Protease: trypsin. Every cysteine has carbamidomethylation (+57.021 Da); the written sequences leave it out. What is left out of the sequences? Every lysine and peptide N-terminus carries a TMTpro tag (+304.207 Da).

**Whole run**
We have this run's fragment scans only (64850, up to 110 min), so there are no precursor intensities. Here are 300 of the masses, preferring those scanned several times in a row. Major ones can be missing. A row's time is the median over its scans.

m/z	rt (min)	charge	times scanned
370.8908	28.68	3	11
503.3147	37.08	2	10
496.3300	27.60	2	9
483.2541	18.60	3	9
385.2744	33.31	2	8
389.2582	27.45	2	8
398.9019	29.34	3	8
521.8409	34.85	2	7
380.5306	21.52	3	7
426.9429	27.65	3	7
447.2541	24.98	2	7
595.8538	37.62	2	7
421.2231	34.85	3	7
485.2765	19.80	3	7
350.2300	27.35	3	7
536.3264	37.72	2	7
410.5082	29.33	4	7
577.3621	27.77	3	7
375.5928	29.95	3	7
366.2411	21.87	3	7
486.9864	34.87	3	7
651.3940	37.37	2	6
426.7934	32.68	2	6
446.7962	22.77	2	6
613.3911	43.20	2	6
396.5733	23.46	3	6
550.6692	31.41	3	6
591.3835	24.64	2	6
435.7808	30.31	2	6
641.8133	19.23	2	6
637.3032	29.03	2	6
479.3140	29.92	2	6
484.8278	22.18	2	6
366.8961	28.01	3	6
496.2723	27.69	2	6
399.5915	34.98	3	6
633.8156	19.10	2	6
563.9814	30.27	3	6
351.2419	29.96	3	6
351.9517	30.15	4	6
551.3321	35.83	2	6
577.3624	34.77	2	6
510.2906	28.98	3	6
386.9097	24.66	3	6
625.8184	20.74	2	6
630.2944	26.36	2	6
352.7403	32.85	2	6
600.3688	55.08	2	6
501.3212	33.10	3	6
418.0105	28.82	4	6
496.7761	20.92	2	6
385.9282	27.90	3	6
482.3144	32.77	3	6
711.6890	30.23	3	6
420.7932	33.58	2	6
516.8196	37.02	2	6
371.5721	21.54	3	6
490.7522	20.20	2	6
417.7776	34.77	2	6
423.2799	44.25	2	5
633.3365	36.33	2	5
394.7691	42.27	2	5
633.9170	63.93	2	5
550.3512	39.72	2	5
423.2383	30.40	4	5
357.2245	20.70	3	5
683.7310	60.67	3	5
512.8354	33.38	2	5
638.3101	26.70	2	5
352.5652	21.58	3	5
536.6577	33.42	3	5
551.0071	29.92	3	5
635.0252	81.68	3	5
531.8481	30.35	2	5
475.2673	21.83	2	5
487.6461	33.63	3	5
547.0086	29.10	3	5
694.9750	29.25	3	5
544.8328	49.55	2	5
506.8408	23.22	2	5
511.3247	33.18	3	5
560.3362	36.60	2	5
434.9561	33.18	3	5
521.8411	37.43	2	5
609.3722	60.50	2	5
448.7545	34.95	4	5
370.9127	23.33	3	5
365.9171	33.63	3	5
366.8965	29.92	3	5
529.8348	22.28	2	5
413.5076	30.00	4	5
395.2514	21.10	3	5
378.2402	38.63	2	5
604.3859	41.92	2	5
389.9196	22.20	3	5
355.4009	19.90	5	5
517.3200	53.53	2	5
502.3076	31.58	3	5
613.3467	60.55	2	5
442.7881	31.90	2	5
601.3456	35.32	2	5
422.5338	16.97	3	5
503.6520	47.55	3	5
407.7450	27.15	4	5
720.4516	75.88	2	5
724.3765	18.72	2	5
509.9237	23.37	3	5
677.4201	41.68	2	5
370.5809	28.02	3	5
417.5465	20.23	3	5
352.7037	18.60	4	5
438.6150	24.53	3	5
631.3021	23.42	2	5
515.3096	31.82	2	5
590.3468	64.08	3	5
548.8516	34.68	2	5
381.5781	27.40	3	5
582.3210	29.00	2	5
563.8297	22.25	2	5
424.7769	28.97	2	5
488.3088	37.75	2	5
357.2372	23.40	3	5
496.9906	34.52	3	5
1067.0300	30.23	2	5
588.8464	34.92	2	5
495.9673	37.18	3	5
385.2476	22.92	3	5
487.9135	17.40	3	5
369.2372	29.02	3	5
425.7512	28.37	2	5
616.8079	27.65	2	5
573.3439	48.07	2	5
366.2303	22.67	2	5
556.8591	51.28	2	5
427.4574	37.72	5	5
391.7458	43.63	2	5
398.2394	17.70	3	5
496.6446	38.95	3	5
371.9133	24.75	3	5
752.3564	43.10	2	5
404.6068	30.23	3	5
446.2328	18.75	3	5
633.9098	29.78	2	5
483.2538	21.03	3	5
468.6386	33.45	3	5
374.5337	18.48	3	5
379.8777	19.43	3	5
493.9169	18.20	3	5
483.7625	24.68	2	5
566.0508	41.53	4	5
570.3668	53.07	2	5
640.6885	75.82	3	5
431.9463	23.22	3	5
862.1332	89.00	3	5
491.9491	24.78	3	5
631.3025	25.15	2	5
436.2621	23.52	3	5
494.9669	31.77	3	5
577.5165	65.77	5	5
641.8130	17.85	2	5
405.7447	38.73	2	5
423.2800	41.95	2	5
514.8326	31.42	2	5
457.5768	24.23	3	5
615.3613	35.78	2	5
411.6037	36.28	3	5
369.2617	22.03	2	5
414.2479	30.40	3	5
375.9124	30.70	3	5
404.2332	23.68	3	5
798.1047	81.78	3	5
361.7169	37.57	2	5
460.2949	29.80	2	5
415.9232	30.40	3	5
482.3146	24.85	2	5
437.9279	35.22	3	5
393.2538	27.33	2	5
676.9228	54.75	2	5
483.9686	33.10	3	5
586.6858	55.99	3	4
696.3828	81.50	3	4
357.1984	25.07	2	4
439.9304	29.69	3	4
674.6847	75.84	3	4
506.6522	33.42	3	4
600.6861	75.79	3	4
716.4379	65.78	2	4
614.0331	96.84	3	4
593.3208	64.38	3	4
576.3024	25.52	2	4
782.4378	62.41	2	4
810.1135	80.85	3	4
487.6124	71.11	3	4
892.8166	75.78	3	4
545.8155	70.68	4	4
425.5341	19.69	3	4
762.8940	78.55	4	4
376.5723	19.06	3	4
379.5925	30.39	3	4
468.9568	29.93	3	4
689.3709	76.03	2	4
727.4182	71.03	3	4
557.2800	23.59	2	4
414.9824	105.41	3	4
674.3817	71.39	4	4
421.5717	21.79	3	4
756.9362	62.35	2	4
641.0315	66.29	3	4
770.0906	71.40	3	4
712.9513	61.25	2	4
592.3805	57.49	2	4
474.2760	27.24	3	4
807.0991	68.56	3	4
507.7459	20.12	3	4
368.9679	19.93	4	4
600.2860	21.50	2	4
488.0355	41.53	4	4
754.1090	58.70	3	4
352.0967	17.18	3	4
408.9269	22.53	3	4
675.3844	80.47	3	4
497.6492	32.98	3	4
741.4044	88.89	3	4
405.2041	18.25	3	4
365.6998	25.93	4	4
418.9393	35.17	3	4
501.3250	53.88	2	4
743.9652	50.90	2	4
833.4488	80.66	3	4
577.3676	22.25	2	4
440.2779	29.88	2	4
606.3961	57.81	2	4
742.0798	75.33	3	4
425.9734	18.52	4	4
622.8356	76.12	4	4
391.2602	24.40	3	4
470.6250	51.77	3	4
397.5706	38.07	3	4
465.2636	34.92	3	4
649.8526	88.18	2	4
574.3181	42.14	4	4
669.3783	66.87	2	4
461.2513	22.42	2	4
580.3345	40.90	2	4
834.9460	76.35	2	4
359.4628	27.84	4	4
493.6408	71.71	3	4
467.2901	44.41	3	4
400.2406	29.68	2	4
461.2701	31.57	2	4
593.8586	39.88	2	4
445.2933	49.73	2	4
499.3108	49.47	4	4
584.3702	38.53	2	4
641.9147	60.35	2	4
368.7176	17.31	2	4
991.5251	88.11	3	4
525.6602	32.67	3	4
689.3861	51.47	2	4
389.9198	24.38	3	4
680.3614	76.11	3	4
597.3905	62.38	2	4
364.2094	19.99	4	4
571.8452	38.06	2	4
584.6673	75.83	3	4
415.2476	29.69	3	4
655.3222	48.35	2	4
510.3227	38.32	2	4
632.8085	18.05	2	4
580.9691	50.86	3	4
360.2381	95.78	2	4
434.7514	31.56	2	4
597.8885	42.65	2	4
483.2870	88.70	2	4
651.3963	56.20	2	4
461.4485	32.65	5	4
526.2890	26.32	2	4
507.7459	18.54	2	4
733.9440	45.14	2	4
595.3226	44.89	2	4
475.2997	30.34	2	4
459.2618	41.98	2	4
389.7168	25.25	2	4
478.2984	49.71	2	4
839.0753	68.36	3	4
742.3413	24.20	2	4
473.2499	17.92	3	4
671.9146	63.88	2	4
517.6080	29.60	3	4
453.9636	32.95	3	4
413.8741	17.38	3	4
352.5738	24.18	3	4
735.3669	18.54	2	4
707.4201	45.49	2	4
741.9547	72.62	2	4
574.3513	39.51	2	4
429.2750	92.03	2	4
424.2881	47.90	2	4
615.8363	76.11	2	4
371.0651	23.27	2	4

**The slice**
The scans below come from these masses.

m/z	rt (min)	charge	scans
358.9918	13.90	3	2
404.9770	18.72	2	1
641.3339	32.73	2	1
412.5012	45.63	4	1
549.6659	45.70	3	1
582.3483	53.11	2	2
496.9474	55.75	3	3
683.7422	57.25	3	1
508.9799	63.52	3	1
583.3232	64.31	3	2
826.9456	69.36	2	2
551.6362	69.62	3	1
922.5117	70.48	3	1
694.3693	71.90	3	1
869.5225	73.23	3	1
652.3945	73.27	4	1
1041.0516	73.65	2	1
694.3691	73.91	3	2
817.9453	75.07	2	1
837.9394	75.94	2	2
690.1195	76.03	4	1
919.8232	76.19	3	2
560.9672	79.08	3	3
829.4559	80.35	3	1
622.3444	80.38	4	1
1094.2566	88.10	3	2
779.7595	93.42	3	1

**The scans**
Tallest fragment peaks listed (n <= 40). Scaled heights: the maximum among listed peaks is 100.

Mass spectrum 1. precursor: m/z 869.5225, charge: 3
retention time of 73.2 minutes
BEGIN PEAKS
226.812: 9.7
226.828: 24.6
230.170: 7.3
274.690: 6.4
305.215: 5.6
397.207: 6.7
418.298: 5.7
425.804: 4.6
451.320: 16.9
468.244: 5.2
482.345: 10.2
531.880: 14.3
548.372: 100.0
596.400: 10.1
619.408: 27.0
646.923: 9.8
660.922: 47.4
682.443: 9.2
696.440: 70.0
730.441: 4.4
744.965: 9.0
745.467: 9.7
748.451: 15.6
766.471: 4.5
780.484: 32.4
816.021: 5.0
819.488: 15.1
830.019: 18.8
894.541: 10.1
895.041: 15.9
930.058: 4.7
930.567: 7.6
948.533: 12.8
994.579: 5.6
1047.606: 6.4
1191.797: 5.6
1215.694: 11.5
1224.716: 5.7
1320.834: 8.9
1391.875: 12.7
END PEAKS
Candidates:
  LKLVEEAPAVEAEAPK	almost certain
Annotation:
274.690 y2²⁺
305.215 tag ion
397.207 internal PAVE
418.298 b1
425.804 b2²⁺
451.320 y1
468.244 internal PAVEA
482.345 b3²⁺
531.880 b4²⁺
548.372 y2
596.400 b5²⁺
619.408 y3
660.922 b6²⁺
696.440 b7²⁺
730.441 y4-H2O
744.965 b8²⁺
745.467 b8²⁺ M+1
748.451 y4
780.484 b9²⁺
819.488 y5
830.019 b10²⁺
894.541 b11²⁺
895.041 b11²⁺ M+1
930.058 b12²⁺
930.567 b12²⁺ M+1
948.533 y6
994.579 b13²⁺
1047.606 y7
1191.797 b5
1215.694 y9
1320.834 b6
1391.875 b7

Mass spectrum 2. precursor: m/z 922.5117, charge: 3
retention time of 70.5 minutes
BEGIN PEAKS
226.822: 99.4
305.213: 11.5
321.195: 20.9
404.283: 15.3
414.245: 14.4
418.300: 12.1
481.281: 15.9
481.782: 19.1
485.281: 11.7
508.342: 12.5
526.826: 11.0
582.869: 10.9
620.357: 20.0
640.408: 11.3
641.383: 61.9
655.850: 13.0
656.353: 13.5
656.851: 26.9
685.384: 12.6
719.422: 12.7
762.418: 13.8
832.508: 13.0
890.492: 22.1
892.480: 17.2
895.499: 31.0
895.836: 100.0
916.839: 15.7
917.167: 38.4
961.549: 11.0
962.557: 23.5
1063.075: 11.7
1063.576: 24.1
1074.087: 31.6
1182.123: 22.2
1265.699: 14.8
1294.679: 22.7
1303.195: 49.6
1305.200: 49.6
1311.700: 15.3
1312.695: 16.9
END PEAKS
Candidates:
  VTDVLLASHENTAQIIDARPAAR	highly likely
Annotation:
305.213 tag ion
321.195 y6²⁺
404.283 b1
414.245 y4
620.357 b3
641.383 y6
685.384 b10²⁺
719.422 b4
832.508 b5
892.480 b14²⁺
916.839 p-NH3³⁺
917.167 p-NH3³⁺ M+1
1063.075 b17²⁺
1063.576 b17²⁺ M+1
1265.699 y12-NH3

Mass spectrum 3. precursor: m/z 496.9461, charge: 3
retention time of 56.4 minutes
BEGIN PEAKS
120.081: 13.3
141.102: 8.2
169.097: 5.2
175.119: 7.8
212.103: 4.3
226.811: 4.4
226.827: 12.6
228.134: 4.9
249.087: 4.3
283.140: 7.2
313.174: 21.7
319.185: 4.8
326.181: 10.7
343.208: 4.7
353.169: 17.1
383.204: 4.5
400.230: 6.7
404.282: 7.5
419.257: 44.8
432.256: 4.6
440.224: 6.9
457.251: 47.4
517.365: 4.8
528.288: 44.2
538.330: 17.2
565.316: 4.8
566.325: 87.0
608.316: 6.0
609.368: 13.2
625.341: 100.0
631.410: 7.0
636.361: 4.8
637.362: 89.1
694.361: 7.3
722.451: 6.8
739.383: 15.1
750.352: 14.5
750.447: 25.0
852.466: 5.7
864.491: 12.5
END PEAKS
Candidates:
  NFALNPAGGPAR	almost certain
Annotation:
120.081 F immonium
141.102 internal PA-CO
169.097 internal PA
175.119 y1
212.103 internal NP
228.134 internal LN
283.140 internal NPA
313.174 y7²⁺
326.181 y3-NH3
343.208 y3
383.204 y4-NH3
400.230 y4
419.257 b1
440.224 y5-NH3
457.251 y5
528.288 y6
538.330 a2
566.325 b2
608.316 y7-NH3
609.368 a3
625.341 y7
637.362 b3
722.451 a4
739.383 y8
750.447 b4
852.466 y9
864.491 b5

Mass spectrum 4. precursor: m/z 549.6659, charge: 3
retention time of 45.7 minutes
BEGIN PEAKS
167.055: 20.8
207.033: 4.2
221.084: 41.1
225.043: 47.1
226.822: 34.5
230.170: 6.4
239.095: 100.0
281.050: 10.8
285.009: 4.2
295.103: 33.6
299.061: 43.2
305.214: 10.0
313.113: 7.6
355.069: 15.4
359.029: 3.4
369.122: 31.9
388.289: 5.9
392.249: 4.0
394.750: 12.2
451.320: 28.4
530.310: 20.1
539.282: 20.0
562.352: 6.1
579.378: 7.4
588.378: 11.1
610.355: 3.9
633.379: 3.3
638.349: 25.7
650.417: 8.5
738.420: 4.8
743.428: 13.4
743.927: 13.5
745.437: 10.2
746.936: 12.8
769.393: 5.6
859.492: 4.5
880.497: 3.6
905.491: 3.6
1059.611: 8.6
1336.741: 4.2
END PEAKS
Candidates:
  VRIDGVDHK	highly likely
Annotation:
305.214 tag ion
394.750 b4²⁺
451.320 y1
530.310 b7²⁺
588.378 y2
859.492 y5
1059.611 b7

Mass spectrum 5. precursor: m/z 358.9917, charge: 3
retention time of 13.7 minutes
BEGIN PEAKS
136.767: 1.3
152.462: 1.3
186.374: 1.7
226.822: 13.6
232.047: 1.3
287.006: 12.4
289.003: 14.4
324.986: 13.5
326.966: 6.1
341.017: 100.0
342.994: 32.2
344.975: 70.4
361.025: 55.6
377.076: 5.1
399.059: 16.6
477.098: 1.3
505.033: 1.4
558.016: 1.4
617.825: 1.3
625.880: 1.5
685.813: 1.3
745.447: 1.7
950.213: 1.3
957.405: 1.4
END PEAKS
Candidates: not identified

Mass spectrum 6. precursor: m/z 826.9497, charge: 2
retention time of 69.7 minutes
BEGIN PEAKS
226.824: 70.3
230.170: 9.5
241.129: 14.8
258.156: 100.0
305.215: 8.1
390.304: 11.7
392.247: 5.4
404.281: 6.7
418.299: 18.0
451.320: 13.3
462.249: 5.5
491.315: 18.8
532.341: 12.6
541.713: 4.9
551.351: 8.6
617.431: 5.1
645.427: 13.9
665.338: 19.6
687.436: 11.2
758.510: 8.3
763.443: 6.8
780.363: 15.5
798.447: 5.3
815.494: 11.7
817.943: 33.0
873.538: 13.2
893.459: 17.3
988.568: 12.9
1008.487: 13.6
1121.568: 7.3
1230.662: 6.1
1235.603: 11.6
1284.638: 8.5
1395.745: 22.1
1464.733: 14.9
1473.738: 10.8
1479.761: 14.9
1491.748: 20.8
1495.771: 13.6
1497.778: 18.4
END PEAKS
Candidates:
  INLLDDNQFTR	almost certain
Annotation:
258.156 y2-H2O
305.215 tag ion
390.304 a1
418.299 b1
532.341 b2
617.431 a3
645.427 b3
665.338 y5
758.510 b4
780.363 y6
817.943 p-H2O²⁺
873.538 b5
988.568 b6
1121.568 y9
1230.662 b8
1235.603 y10
Apparently also in the isolation window: SVPVQHPM(ox)YIDGQFVTWR (3+, m/z 827.43): y3 462.249, b2 491.315, b4 687.436, b5 815.494, y7 893.459, y8 1008.487, y10 1284.638

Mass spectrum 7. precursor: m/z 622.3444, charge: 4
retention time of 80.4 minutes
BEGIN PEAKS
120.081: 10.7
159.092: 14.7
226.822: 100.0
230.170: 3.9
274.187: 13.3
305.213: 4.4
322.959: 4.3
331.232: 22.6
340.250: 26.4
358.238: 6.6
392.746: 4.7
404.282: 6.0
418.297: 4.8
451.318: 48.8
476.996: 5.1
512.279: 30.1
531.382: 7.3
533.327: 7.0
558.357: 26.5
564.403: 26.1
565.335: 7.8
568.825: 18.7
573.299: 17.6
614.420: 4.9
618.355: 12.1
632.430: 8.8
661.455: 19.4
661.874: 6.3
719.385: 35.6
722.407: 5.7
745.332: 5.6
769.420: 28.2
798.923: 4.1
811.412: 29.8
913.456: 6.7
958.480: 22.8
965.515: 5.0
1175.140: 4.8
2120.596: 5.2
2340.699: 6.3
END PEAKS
Candidates:
  RLYGNDLVSDWSDPLK	almost certain
Annotation:
159.092 W immonium
305.213 tag ion
331.232 y3²⁺
451.318 y1
512.279 b6²⁺
564.403 y2
568.825 b7²⁺
618.355 b8²⁺
661.455 y3
661.874 b9²⁺
719.385 b10²⁺
913.456 b13²⁺

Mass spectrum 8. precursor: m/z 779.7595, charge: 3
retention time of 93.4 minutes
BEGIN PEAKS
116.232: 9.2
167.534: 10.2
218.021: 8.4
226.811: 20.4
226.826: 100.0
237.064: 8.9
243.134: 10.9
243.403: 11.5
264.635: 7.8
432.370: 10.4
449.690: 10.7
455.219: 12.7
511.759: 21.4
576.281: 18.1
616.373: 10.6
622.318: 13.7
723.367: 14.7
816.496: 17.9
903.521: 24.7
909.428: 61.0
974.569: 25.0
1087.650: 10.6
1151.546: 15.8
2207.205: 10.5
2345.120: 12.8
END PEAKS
Candidates:
  DMATGEIEVLASSLTIINR	almost certain
Annotation:
243.134 internal EI
616.373 y5
622.318 b3
723.367 b4
816.496 y7
903.521 y8
909.428 b6
974.569 y9
1087.650 y10
1151.546 b8

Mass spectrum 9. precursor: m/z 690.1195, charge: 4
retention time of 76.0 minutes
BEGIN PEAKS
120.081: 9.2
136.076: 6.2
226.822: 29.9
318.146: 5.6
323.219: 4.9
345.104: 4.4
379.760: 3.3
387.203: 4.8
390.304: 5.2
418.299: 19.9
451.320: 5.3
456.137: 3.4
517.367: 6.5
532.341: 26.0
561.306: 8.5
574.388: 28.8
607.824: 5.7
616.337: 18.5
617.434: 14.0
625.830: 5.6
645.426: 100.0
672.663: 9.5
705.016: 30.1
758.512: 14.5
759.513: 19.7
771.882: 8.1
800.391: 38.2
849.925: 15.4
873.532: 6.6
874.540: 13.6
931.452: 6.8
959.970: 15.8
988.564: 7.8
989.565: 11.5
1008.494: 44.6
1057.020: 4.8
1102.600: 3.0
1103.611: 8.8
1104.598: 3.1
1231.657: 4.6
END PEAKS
Candidates:
  LVGAPPGYVGYEEGGYLTEAVRR	almost certain
Annotation:
136.076 Y immonium
318.146 internal PGY
390.304 a1
418.299 b1
517.367 b2
561.306 y10²⁺
574.388 b3
617.434 a4
625.830 y11²⁺
645.426 b4
672.663 y18³⁺
705.016 y19³⁺
771.882 y13²⁺
800.391 y14²⁺
849.925 y15²⁺
931.452 y16²⁺
959.970 y17²⁺
1008.494 y18²⁺
1057.020 y19²⁺

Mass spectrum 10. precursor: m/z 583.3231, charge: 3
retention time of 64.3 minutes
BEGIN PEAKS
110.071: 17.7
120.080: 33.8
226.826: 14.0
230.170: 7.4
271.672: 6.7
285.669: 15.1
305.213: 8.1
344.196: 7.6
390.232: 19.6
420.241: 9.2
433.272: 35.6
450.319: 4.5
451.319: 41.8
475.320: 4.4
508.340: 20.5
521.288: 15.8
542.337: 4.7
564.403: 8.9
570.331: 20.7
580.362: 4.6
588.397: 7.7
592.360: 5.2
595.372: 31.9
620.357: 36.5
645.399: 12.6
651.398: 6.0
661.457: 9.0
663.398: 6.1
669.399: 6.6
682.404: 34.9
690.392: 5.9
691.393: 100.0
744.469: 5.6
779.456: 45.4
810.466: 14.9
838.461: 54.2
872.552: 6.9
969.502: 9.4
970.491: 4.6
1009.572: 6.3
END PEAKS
Candidates:
  DTVAFMPSSGK	almost certain
Annotation:
120.080 F immonium
305.213 tag ion
390.232 y5²⁺
420.241 b1
451.319 y1
508.340 y2
521.288 b2
592.360 a3
595.372 y3
620.357 b3
663.398 a4
682.404 y4
691.393 b4
779.456 y5
810.466 a5
838.461 b5
969.502 b6

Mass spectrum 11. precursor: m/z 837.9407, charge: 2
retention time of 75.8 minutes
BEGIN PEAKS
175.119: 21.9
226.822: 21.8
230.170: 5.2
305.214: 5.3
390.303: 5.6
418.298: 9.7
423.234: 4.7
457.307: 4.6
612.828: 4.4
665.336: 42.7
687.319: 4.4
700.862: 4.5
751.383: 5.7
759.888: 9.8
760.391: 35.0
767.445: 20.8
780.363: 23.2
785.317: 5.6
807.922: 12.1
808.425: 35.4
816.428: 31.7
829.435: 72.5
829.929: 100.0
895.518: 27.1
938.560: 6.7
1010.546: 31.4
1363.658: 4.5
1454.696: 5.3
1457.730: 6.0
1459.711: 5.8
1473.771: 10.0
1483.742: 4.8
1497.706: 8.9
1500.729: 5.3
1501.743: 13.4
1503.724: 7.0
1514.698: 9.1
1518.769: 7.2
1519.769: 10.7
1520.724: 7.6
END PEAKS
Compared with scan 6, the neutral mass is about 21.98 Da heavier. Shared peaks include that scan's b1, y5 and y6. Moved by the same mass: that scan's b5 to 895.518, b6 to 1010.546.
Candidates:
  INLLDDNQFTR with a sodium ion in place of a proton (+21.982 Da); the site is not settled	highly likely
Annotation:
175.119 y1
305.214 tag ion
390.303 a1
418.298 b1
423.234 y3
665.336 y5
780.363 y6
895.518 b5
1010.546 b6
1483.742 b10-NH3

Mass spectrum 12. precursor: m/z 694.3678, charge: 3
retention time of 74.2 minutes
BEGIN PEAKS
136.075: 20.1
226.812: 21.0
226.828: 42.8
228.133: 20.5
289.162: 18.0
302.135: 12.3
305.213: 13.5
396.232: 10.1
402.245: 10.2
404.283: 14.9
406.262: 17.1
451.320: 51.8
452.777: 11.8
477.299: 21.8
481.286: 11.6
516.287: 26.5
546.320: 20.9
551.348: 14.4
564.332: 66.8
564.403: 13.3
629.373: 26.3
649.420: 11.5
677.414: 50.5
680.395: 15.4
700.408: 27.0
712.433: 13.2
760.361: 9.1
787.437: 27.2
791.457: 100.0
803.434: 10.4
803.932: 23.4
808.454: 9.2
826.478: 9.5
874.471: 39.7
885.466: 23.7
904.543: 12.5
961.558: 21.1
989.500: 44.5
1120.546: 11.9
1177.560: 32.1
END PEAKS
Candidates:
  TASINLGMN(deam)SSALNIGGR	almost certain
Annotation:
228.133 internal IN
289.162 y3
305.213 tag ion
402.245 y4
406.262 b1
477.299 b2
516.287 y5
546.320 b3-H2O
564.332 b3
629.373 y6
649.420 a4
677.414 b4
700.408 y7
787.437 y8
791.457 b5
874.471 y9
904.543 b6
961.558 b7
989.500 y10
1120.546 y11
1177.560 y12

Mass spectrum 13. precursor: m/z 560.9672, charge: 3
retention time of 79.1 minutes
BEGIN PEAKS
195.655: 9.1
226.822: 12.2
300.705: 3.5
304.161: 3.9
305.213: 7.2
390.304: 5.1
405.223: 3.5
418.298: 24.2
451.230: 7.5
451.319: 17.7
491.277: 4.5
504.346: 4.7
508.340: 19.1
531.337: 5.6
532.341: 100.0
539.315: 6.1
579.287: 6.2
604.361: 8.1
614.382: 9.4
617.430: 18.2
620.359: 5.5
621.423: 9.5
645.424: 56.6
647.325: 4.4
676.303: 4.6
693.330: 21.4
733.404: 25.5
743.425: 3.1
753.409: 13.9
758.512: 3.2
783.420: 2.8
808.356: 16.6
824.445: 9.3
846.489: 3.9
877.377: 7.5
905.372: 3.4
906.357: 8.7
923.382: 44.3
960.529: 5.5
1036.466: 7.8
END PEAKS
Against scan 6, this peptide measures about 27.99 Da heavier. Shared peaks include scan 6's b1, b2, b3 and b4. Moved by the same mass: scan 6's y5 to 693.330, y6 to 808.356.
Candidates:
  INLLDDNQFT(fo)R	highly likely
Annotation:
304.161 y2
305.213 tag ion
390.304 a1
418.298 b1
451.230 y3
504.346 a2
532.341 b2
579.287 y4
617.430 a3
645.424 b3
676.303 y5-NH3
693.330 y5
758.512 b4
808.356 y6
905.372 y7-H2O
906.357 y7-NH3
923.382 y7
1036.466 y8

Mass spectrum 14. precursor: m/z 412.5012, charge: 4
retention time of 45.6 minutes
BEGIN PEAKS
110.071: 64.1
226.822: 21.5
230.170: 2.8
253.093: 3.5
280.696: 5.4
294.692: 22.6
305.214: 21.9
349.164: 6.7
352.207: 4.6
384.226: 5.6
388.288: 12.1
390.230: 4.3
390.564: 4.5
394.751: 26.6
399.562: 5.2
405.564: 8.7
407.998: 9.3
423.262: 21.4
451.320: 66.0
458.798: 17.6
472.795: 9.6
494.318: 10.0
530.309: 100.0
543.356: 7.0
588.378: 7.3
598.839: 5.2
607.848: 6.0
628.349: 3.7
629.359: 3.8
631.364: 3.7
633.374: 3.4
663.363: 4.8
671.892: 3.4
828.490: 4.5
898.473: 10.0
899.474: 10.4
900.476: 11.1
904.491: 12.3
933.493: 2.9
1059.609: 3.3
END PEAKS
The same neutral mass as scan 4, in a different charge state and at about the same time. Recurring here: scan 4's b4²⁺, b7, b7²⁺, y1 and y2.
Candidates:
  VRIDGVDHK	almost certain
Annotation:
110.071 H immonium
253.093 internal DH
280.696 b2²⁺
294.692 y2²⁺
305.214 tag ion
352.207 y3²⁺
394.751 b4²⁺
399.562 b8³⁺
407.998 p-H2O⁴⁺
423.262 b5²⁺
451.320 y1
472.795 b6²⁺
530.309 b7²⁺
543.356 b2-NH3
588.378 y2
598.839 b8²⁺
828.490 b5-NH3
1059.609 b7

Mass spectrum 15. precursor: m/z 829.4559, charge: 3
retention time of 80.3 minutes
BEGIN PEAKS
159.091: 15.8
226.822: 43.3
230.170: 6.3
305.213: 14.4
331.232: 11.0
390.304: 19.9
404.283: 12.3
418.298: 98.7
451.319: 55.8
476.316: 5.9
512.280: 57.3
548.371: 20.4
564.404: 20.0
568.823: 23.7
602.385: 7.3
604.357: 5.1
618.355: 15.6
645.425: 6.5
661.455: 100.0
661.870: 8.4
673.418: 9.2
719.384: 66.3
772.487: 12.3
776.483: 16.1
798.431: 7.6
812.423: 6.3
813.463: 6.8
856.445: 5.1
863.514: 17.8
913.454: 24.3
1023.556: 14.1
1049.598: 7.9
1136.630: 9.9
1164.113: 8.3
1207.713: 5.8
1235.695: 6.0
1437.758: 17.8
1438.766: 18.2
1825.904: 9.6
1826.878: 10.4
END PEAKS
Same neutral mass as scan 7, at another charge and at about the same time. The peaks in common include that scan's b8²⁺, b9²⁺, b10²⁺, b13²⁺, y1, y2, y3 and y3²⁺.
Candidates:
  RLYGNDLVSDWSDPLK	almost certain
Annotation:
159.091 W immonium
305.213 tag ion
331.232 y3²⁺
451.319 y1
512.280 b6²⁺
564.404 y2
568.823 b7²⁺
618.355 b8²⁺
661.455 y3
661.870 b9²⁺
719.384 b10²⁺
776.483 y4
812.423 b11²⁺
863.514 y5
913.454 b13²⁺
1023.556 b6
1049.598 y6
1136.630 b7
1207.713 a8
1235.695 b8
1437.758 b10
1438.766 b10 M+1
1825.904 b13

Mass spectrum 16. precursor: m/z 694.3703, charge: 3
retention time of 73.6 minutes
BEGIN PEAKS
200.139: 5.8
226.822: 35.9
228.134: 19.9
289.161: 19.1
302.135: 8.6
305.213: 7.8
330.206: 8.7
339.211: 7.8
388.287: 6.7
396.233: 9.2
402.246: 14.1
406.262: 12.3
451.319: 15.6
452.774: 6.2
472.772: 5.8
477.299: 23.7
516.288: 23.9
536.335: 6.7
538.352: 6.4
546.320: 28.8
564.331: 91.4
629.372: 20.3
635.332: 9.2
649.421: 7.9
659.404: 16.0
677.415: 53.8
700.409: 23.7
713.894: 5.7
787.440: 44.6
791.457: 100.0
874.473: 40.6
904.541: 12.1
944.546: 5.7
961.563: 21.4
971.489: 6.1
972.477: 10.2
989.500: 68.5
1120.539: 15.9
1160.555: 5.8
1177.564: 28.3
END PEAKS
Same precursor as scan 12. Recurring here: scan 12's y5, y6, y7, y8, y9, y10, y11 and y12.
Candidates:
  TASINLGMN(deam)SSALNIGGR	almost certain
Annotation:
200.139 internal IN-CO
228.134 internal IN
289.161 y3
305.213 tag ion
402.246 y4
406.262 b1
477.299 b2
516.288 y5
536.335 a3
546.320 b3-H2O
564.331 b3
629.372 y6
649.421 a4
659.404 b4-H2O
677.415 b4
700.409 y7
787.440 y8
791.457 b5
874.473 y9
904.541 b6
961.563 b7
971.489 y10-H2O
972.477 y10-NH3
989.500 y10
1120.539 y11
1177.564 y12

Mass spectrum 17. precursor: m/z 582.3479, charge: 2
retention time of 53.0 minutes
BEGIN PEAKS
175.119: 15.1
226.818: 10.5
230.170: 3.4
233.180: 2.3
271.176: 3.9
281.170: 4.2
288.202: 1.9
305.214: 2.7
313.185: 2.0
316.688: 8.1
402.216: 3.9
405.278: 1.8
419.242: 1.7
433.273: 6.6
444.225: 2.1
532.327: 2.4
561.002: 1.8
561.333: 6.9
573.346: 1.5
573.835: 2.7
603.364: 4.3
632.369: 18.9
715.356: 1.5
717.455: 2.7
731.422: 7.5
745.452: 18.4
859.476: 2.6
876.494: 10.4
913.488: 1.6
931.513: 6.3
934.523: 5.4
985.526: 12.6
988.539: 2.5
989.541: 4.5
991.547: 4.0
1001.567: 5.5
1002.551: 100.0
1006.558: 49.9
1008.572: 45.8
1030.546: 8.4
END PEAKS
Candidates:
  QQALMLR	almost certain
Annotation:
175.119 y1
271.176 y2-NH3
288.202 y2
305.214 tag ion
313.185 internal QAL
402.216 y3-NH3
405.278 a1
419.242 y3
433.273 b1
444.225 internal QALM
532.327 y4
561.333 b2
573.346 p-H2O²⁺
573.835 p-NH3²⁺
603.364 y5
632.369 b3
717.455 a4
731.422 y6
745.452 b4
876.494 b5

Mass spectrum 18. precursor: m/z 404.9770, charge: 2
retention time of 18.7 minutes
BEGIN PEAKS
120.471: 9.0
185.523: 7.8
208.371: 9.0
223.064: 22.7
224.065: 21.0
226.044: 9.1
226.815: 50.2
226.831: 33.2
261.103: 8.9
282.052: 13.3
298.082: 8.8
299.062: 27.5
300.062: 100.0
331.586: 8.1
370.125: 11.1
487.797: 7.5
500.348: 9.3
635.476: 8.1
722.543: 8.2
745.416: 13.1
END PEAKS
Candidates: unassigned

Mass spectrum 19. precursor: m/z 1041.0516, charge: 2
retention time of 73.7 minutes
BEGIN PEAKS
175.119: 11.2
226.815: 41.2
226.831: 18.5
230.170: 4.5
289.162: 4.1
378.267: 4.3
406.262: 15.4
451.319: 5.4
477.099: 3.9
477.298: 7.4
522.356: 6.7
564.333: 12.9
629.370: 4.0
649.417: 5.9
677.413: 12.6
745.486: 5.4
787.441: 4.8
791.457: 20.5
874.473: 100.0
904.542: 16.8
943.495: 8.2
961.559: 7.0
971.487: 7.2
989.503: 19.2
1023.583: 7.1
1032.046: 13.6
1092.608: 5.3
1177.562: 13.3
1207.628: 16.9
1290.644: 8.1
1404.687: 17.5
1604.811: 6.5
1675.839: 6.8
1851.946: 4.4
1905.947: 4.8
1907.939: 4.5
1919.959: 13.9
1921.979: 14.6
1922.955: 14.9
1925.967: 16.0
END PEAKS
The same neutral mass as scan 16, in a different charge state and at about the same time. The peaks in common include scan 16's b6, b7, y3, y6, y8, y9, y10 and y12.
Candidates:
  TASINLGMN(deam)SSALNIGGR	almost certain
Annotation:
175.119 y1
289.162 y3
378.267 a1
406.262 b1
477.298 b2
564.333 b3
629.370 y6
649.417 a4
677.413 b4
787.441 y8
791.457 b5
874.473 y9
904.542 b6
961.559 b7
971.487 y10-H2O
989.503 y10
1032.046 p-H2O²⁺
1092.608 b8
1177.562 y12
1207.628 b9
1290.644 y13
1404.687 y14
1604.811 y16
1675.839 y17

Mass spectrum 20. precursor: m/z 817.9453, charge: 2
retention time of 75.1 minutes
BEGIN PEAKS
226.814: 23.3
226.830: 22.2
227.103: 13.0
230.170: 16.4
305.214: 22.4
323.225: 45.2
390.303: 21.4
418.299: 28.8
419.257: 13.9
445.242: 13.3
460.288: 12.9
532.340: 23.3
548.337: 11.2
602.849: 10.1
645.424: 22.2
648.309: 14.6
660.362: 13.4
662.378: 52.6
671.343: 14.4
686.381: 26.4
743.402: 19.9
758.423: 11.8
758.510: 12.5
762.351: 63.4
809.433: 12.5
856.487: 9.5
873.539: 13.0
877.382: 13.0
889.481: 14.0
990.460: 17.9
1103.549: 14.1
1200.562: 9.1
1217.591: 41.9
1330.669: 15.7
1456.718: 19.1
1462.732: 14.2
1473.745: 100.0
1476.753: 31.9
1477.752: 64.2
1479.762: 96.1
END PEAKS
Compared with scan 6, this peptide measures about 18.01 Da lighter. Shared peaks include that scan's b1, b2, b3, b4 and b5. Shifted by that mass: that scan's y6 to 762.351, y9 to 1103.549, y10 to 1217.591.
Candidates:
  INLLDD(-h2o)NQFTR	more likely than not
  INLLDDNQFT(-h2o)R	less likely
These differ only in where the modification sits.
Annotation under the best match:
305.214 tag ion
390.303 a1
418.299 b1
532.340 b2
645.424 b3
648.309 y5-NH3
758.510 b4
762.351 y6
809.433 p-NH3²⁺
873.539 b5
877.382 y7
990.460 y8
1103.549 y9
1200.562 y10-NH3
1217.591 y10

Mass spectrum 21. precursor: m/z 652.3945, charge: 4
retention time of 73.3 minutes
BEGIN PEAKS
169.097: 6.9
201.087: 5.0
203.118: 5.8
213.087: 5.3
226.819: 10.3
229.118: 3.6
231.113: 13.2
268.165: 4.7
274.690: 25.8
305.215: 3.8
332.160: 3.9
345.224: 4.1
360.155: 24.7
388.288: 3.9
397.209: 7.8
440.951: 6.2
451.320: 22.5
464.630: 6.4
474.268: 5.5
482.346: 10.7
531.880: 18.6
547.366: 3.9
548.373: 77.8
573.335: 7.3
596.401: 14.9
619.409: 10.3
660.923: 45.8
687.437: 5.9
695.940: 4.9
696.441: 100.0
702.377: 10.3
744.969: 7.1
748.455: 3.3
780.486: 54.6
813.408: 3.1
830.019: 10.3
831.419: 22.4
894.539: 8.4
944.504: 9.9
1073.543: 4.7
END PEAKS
Same neutral mass as scan 1, in a different charge state and at about the same time. The peaks in common include that scan's b9²⁺, b10²⁺, b11²⁺, y1, y2, y2²⁺, y3 and y4.
Candidates:
  LKLVEEAPAVEAEAPK	almost certain
Annotation:
169.097 internal AP
201.087 internal EA
229.118 internal VE
268.165 internal PAV
274.690 y2²⁺
305.215 tag ion
397.209 internal PAVE
451.320 y1
482.346 b3²⁺
531.880 b4²⁺
548.373 y2
596.401 b5²⁺
619.409 y3
660.923 b6²⁺
687.437 b7-H2O²⁺
696.441 b7²⁺
744.969 b8²⁺
748.455 y4
780.486 b9²⁺
830.019 b10²⁺
894.539 b11²⁺

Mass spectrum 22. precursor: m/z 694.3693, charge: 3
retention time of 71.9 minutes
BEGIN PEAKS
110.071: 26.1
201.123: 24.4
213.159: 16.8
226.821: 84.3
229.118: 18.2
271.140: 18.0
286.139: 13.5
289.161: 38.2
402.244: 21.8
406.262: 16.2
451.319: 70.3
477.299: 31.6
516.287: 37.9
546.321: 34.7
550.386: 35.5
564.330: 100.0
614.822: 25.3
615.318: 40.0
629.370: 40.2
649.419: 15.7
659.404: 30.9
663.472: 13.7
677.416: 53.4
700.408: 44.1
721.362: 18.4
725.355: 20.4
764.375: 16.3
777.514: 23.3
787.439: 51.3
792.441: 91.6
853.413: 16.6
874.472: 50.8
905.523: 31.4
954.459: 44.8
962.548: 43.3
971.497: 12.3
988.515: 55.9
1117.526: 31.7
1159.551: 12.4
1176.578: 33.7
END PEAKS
Same neutral mass as scan 19, at another charge, but 2 min earlier. A modification may sit on another residue here, which would move the fragments between the two sites. Shared peaks include that scan's b1, b2, b3, b4, y3, y6, y8 and y9.
Candidates:
  TASIN(deam)LGMNSSALNIGGR	almost certain
Annotation:
201.123 internal SI
229.118 internal IN(deam)
286.139 internal N(deam)LG
289.161 y3
402.244 y4
406.262 b1
477.299 b2
516.287 y5
546.321 b3-H2O
564.330 b3
629.370 y6
649.419 a4
659.404 b4-H2O
677.416 b4
700.408 y7
787.439 y8
792.441 b5
874.472 y9
905.523 b6
962.548 b7
971.497 y10-NH3
988.515 y10
1159.551 y12-NH3
1176.578 y12

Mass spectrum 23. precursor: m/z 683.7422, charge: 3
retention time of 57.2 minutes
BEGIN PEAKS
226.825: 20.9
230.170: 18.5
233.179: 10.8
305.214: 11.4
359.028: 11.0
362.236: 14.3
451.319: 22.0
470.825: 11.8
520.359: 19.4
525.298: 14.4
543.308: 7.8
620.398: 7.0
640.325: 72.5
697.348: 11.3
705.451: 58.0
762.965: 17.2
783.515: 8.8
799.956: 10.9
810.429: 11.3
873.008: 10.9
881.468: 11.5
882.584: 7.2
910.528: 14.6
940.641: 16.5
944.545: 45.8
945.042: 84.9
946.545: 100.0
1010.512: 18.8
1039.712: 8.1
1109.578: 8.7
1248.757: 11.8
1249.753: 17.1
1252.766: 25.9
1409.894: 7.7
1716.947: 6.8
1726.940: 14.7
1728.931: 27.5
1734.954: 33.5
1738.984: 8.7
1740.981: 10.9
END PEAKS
Candidates:
  GYDDLVQKAK	highly likely
Annotation:
305.214 tag ion
362.236 b1
451.319 y1
525.298 b2
640.325 b3
705.451 y7²⁺
762.965 y8²⁺
799.956 b9²⁺
1409.894 y7

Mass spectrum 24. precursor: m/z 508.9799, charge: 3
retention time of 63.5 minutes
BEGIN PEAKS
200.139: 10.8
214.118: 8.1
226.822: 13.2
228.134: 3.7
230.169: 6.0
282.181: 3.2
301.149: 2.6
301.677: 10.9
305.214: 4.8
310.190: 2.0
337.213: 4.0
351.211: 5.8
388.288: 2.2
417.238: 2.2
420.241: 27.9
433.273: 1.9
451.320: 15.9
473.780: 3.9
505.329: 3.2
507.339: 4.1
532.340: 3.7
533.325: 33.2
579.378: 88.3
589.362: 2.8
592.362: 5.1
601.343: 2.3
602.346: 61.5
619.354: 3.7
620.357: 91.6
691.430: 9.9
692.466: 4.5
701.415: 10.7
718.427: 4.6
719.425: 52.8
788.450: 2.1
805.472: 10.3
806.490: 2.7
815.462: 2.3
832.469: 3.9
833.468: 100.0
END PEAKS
Candidates:
  DISVNIAGK	almost certain
Annotation:
200.139 internal NI-CO
214.118 internal VN
228.134 internal NI
301.149 internal SVN
305.214 tag ion
420.241 b1
451.320 y1
505.329 a2
533.325 b2
579.378 y3
592.362 a3
602.346 b3-H2O
620.357 b3
691.430 a4
692.466 y4
701.415 b4-H2O
719.425 b4
805.472 a5
815.462 b5-H2O
833.468 b5

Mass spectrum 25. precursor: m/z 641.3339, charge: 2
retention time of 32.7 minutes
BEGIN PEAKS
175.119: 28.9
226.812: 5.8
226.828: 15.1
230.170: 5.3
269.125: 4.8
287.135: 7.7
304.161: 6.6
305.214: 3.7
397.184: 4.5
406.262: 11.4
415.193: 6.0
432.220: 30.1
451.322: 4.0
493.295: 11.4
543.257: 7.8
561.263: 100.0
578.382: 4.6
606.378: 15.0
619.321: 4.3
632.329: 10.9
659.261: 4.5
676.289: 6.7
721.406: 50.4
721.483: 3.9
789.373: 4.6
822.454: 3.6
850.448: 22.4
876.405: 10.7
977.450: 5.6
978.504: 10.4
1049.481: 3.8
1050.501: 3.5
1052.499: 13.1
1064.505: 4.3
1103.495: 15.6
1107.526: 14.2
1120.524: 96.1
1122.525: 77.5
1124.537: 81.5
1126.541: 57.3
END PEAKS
Candidates:
  TSLDEQER	almost certain
Annotation:
175.119 y1
287.135 y2-NH3
304.161 y2
305.214 tag ion
406.262 b1
415.193 y3-NH3
432.220 y3
493.295 b2
543.257 y4-H2O
561.263 y4
578.382 a3
606.378 b3
632.329 p-H2O²⁺
659.261 y5-NH3
676.289 y5
721.406 b4
789.373 y6
822.454 a5
850.448 b5
876.405 y7
978.504 b6

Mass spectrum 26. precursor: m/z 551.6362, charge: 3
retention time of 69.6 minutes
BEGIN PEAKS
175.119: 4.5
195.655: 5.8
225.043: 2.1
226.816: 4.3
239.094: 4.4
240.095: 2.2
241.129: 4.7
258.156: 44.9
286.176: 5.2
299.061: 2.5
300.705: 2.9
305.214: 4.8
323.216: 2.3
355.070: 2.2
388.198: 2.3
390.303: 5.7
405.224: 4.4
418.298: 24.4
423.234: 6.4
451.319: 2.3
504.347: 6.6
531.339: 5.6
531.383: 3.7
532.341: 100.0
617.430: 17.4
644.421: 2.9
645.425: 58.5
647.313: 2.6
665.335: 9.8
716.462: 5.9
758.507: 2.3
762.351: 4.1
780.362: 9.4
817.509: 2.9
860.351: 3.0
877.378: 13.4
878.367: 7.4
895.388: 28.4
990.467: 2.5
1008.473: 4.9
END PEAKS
Same neutral mass as scan 6, at another charge and at about the same time. Shared peaks include that scan's b1, b2, b3, b4, y5 and y6.
Candidates:
  INLLDDNQFTR	almost certain
Annotation:
175.119 y1
258.156 y2-H2O
305.214 tag ion
390.303 a1
405.224 y3-H2O
418.298 b1
423.234 y3
504.347 a2
532.341 b2
617.430 a3
645.425 b3
665.335 y5
758.507 b4
762.351 y6-H2O
780.362 y6
877.378 y7-H2O
878.367 y7-NH3
895.388 y7
990.467 y8-H2O
1008.473 y8

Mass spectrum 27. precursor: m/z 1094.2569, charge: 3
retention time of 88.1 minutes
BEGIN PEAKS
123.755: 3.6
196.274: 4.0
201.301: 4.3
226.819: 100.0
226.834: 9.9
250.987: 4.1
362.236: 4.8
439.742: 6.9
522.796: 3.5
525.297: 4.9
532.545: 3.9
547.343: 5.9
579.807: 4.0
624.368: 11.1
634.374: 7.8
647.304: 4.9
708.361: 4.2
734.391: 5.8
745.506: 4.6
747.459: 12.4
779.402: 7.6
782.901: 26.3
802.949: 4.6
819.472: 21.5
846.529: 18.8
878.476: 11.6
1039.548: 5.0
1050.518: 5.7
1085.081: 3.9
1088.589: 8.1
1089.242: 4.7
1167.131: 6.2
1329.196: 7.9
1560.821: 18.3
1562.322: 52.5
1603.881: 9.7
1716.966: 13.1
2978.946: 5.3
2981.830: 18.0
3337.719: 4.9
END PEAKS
Candidates:
  GYVPVENRETDLPVGFIGVDALYSPIR	highly likely
Annotation:
362.236 b1
525.297 b2
624.368 b3
782.901 b11²⁺
819.472 y7
1039.548 b16²⁺
1088.589 p-NH3³⁺
1329.196 y24²⁺
1603.881 y15
1716.966 y16

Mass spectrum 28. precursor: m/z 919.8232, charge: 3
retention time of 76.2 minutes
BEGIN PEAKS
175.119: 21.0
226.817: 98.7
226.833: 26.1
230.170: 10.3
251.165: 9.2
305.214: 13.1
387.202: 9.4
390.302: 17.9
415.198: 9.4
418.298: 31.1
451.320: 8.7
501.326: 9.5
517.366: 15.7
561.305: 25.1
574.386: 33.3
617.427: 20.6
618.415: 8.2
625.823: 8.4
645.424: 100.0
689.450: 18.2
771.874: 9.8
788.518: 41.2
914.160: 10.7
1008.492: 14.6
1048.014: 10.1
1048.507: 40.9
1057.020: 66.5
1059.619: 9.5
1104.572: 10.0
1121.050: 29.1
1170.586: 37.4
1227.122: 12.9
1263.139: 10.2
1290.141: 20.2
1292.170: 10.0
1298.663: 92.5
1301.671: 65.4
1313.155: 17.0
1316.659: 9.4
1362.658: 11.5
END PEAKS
The same neutral mass as scan 9, at another charge and at about the same time. The peaks in common include that scan's b2, b3, b4, y10²⁺, y11²⁺, y13²⁺, y18²⁺ and y19²⁺.
Candidates:
  LVGAPPGYVGYEEGGYLTEAVRR	almost certain
Annotation:
175.119 y1
251.165 y4²⁺
305.214 tag ion
390.302 a1
415.198 internal PPGY
418.298 b1
501.326 y4
517.366 b2
561.305 y10²⁺
574.386 b3
617.427 a4
625.823 y11²⁺
645.424 b4
771.874 y13²⁺
1008.492 y18²⁺
1048.014 y19-H2O²⁺
1048.507 y19-NH3²⁺
1057.020 y19²⁺
1059.619 b8
1104.572 y10-NH3
1121.050 y21²⁺
1170.586 y22²⁺
1292.170 b22²⁺
1362.658 y12-NH3

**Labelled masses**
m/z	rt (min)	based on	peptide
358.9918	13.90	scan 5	unknown
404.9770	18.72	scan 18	unknown
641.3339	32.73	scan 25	TSLDEQER
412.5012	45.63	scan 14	VRIDGVDHK
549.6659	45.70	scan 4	VRIDGVDHK
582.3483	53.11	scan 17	QQALMLR
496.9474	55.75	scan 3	NFALNPAGGPAR
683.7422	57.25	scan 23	GYDDLVQKAK
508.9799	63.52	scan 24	DISVNIAGK
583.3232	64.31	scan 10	DTVAFMPSSGK
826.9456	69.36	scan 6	INLLDDNQFTR
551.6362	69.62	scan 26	INLLDDNQFTR
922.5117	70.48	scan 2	VTDVLLASHENTAQIIDARPAAR
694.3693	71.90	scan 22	TASIN(deam)LGMNSSALNIGGR
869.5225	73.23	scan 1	LKLVEEAPAVEAEAPK
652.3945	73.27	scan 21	LKLVEEAPAVEAEAPK
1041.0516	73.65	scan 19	TASINLGMN(deam)SSALNIGGR
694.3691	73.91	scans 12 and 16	TASINLGMN(deam)SSALNIGGR
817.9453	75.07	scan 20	INLLDD(-h2o)NQFTR (site uncertain)
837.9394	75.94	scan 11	INLLDDNQFTR with a sodium ion in place of a proton (+21.982 Da) (unlocalised)
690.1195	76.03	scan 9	LVGAPPGYVGYEEGGYLTEAVRR
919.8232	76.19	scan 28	LVGAPPGYVGYEEGGYLTEAVRR
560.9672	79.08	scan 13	INLLDDNQFT(fo)R
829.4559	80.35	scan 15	RLYGNDLVSDWSDPLK
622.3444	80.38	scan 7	RLYGNDLVSDWSDPLK
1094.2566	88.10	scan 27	GYVPVENRETDLPVGFIGVDALYSPIR
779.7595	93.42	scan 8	DMATGEIEVLASSLTIINR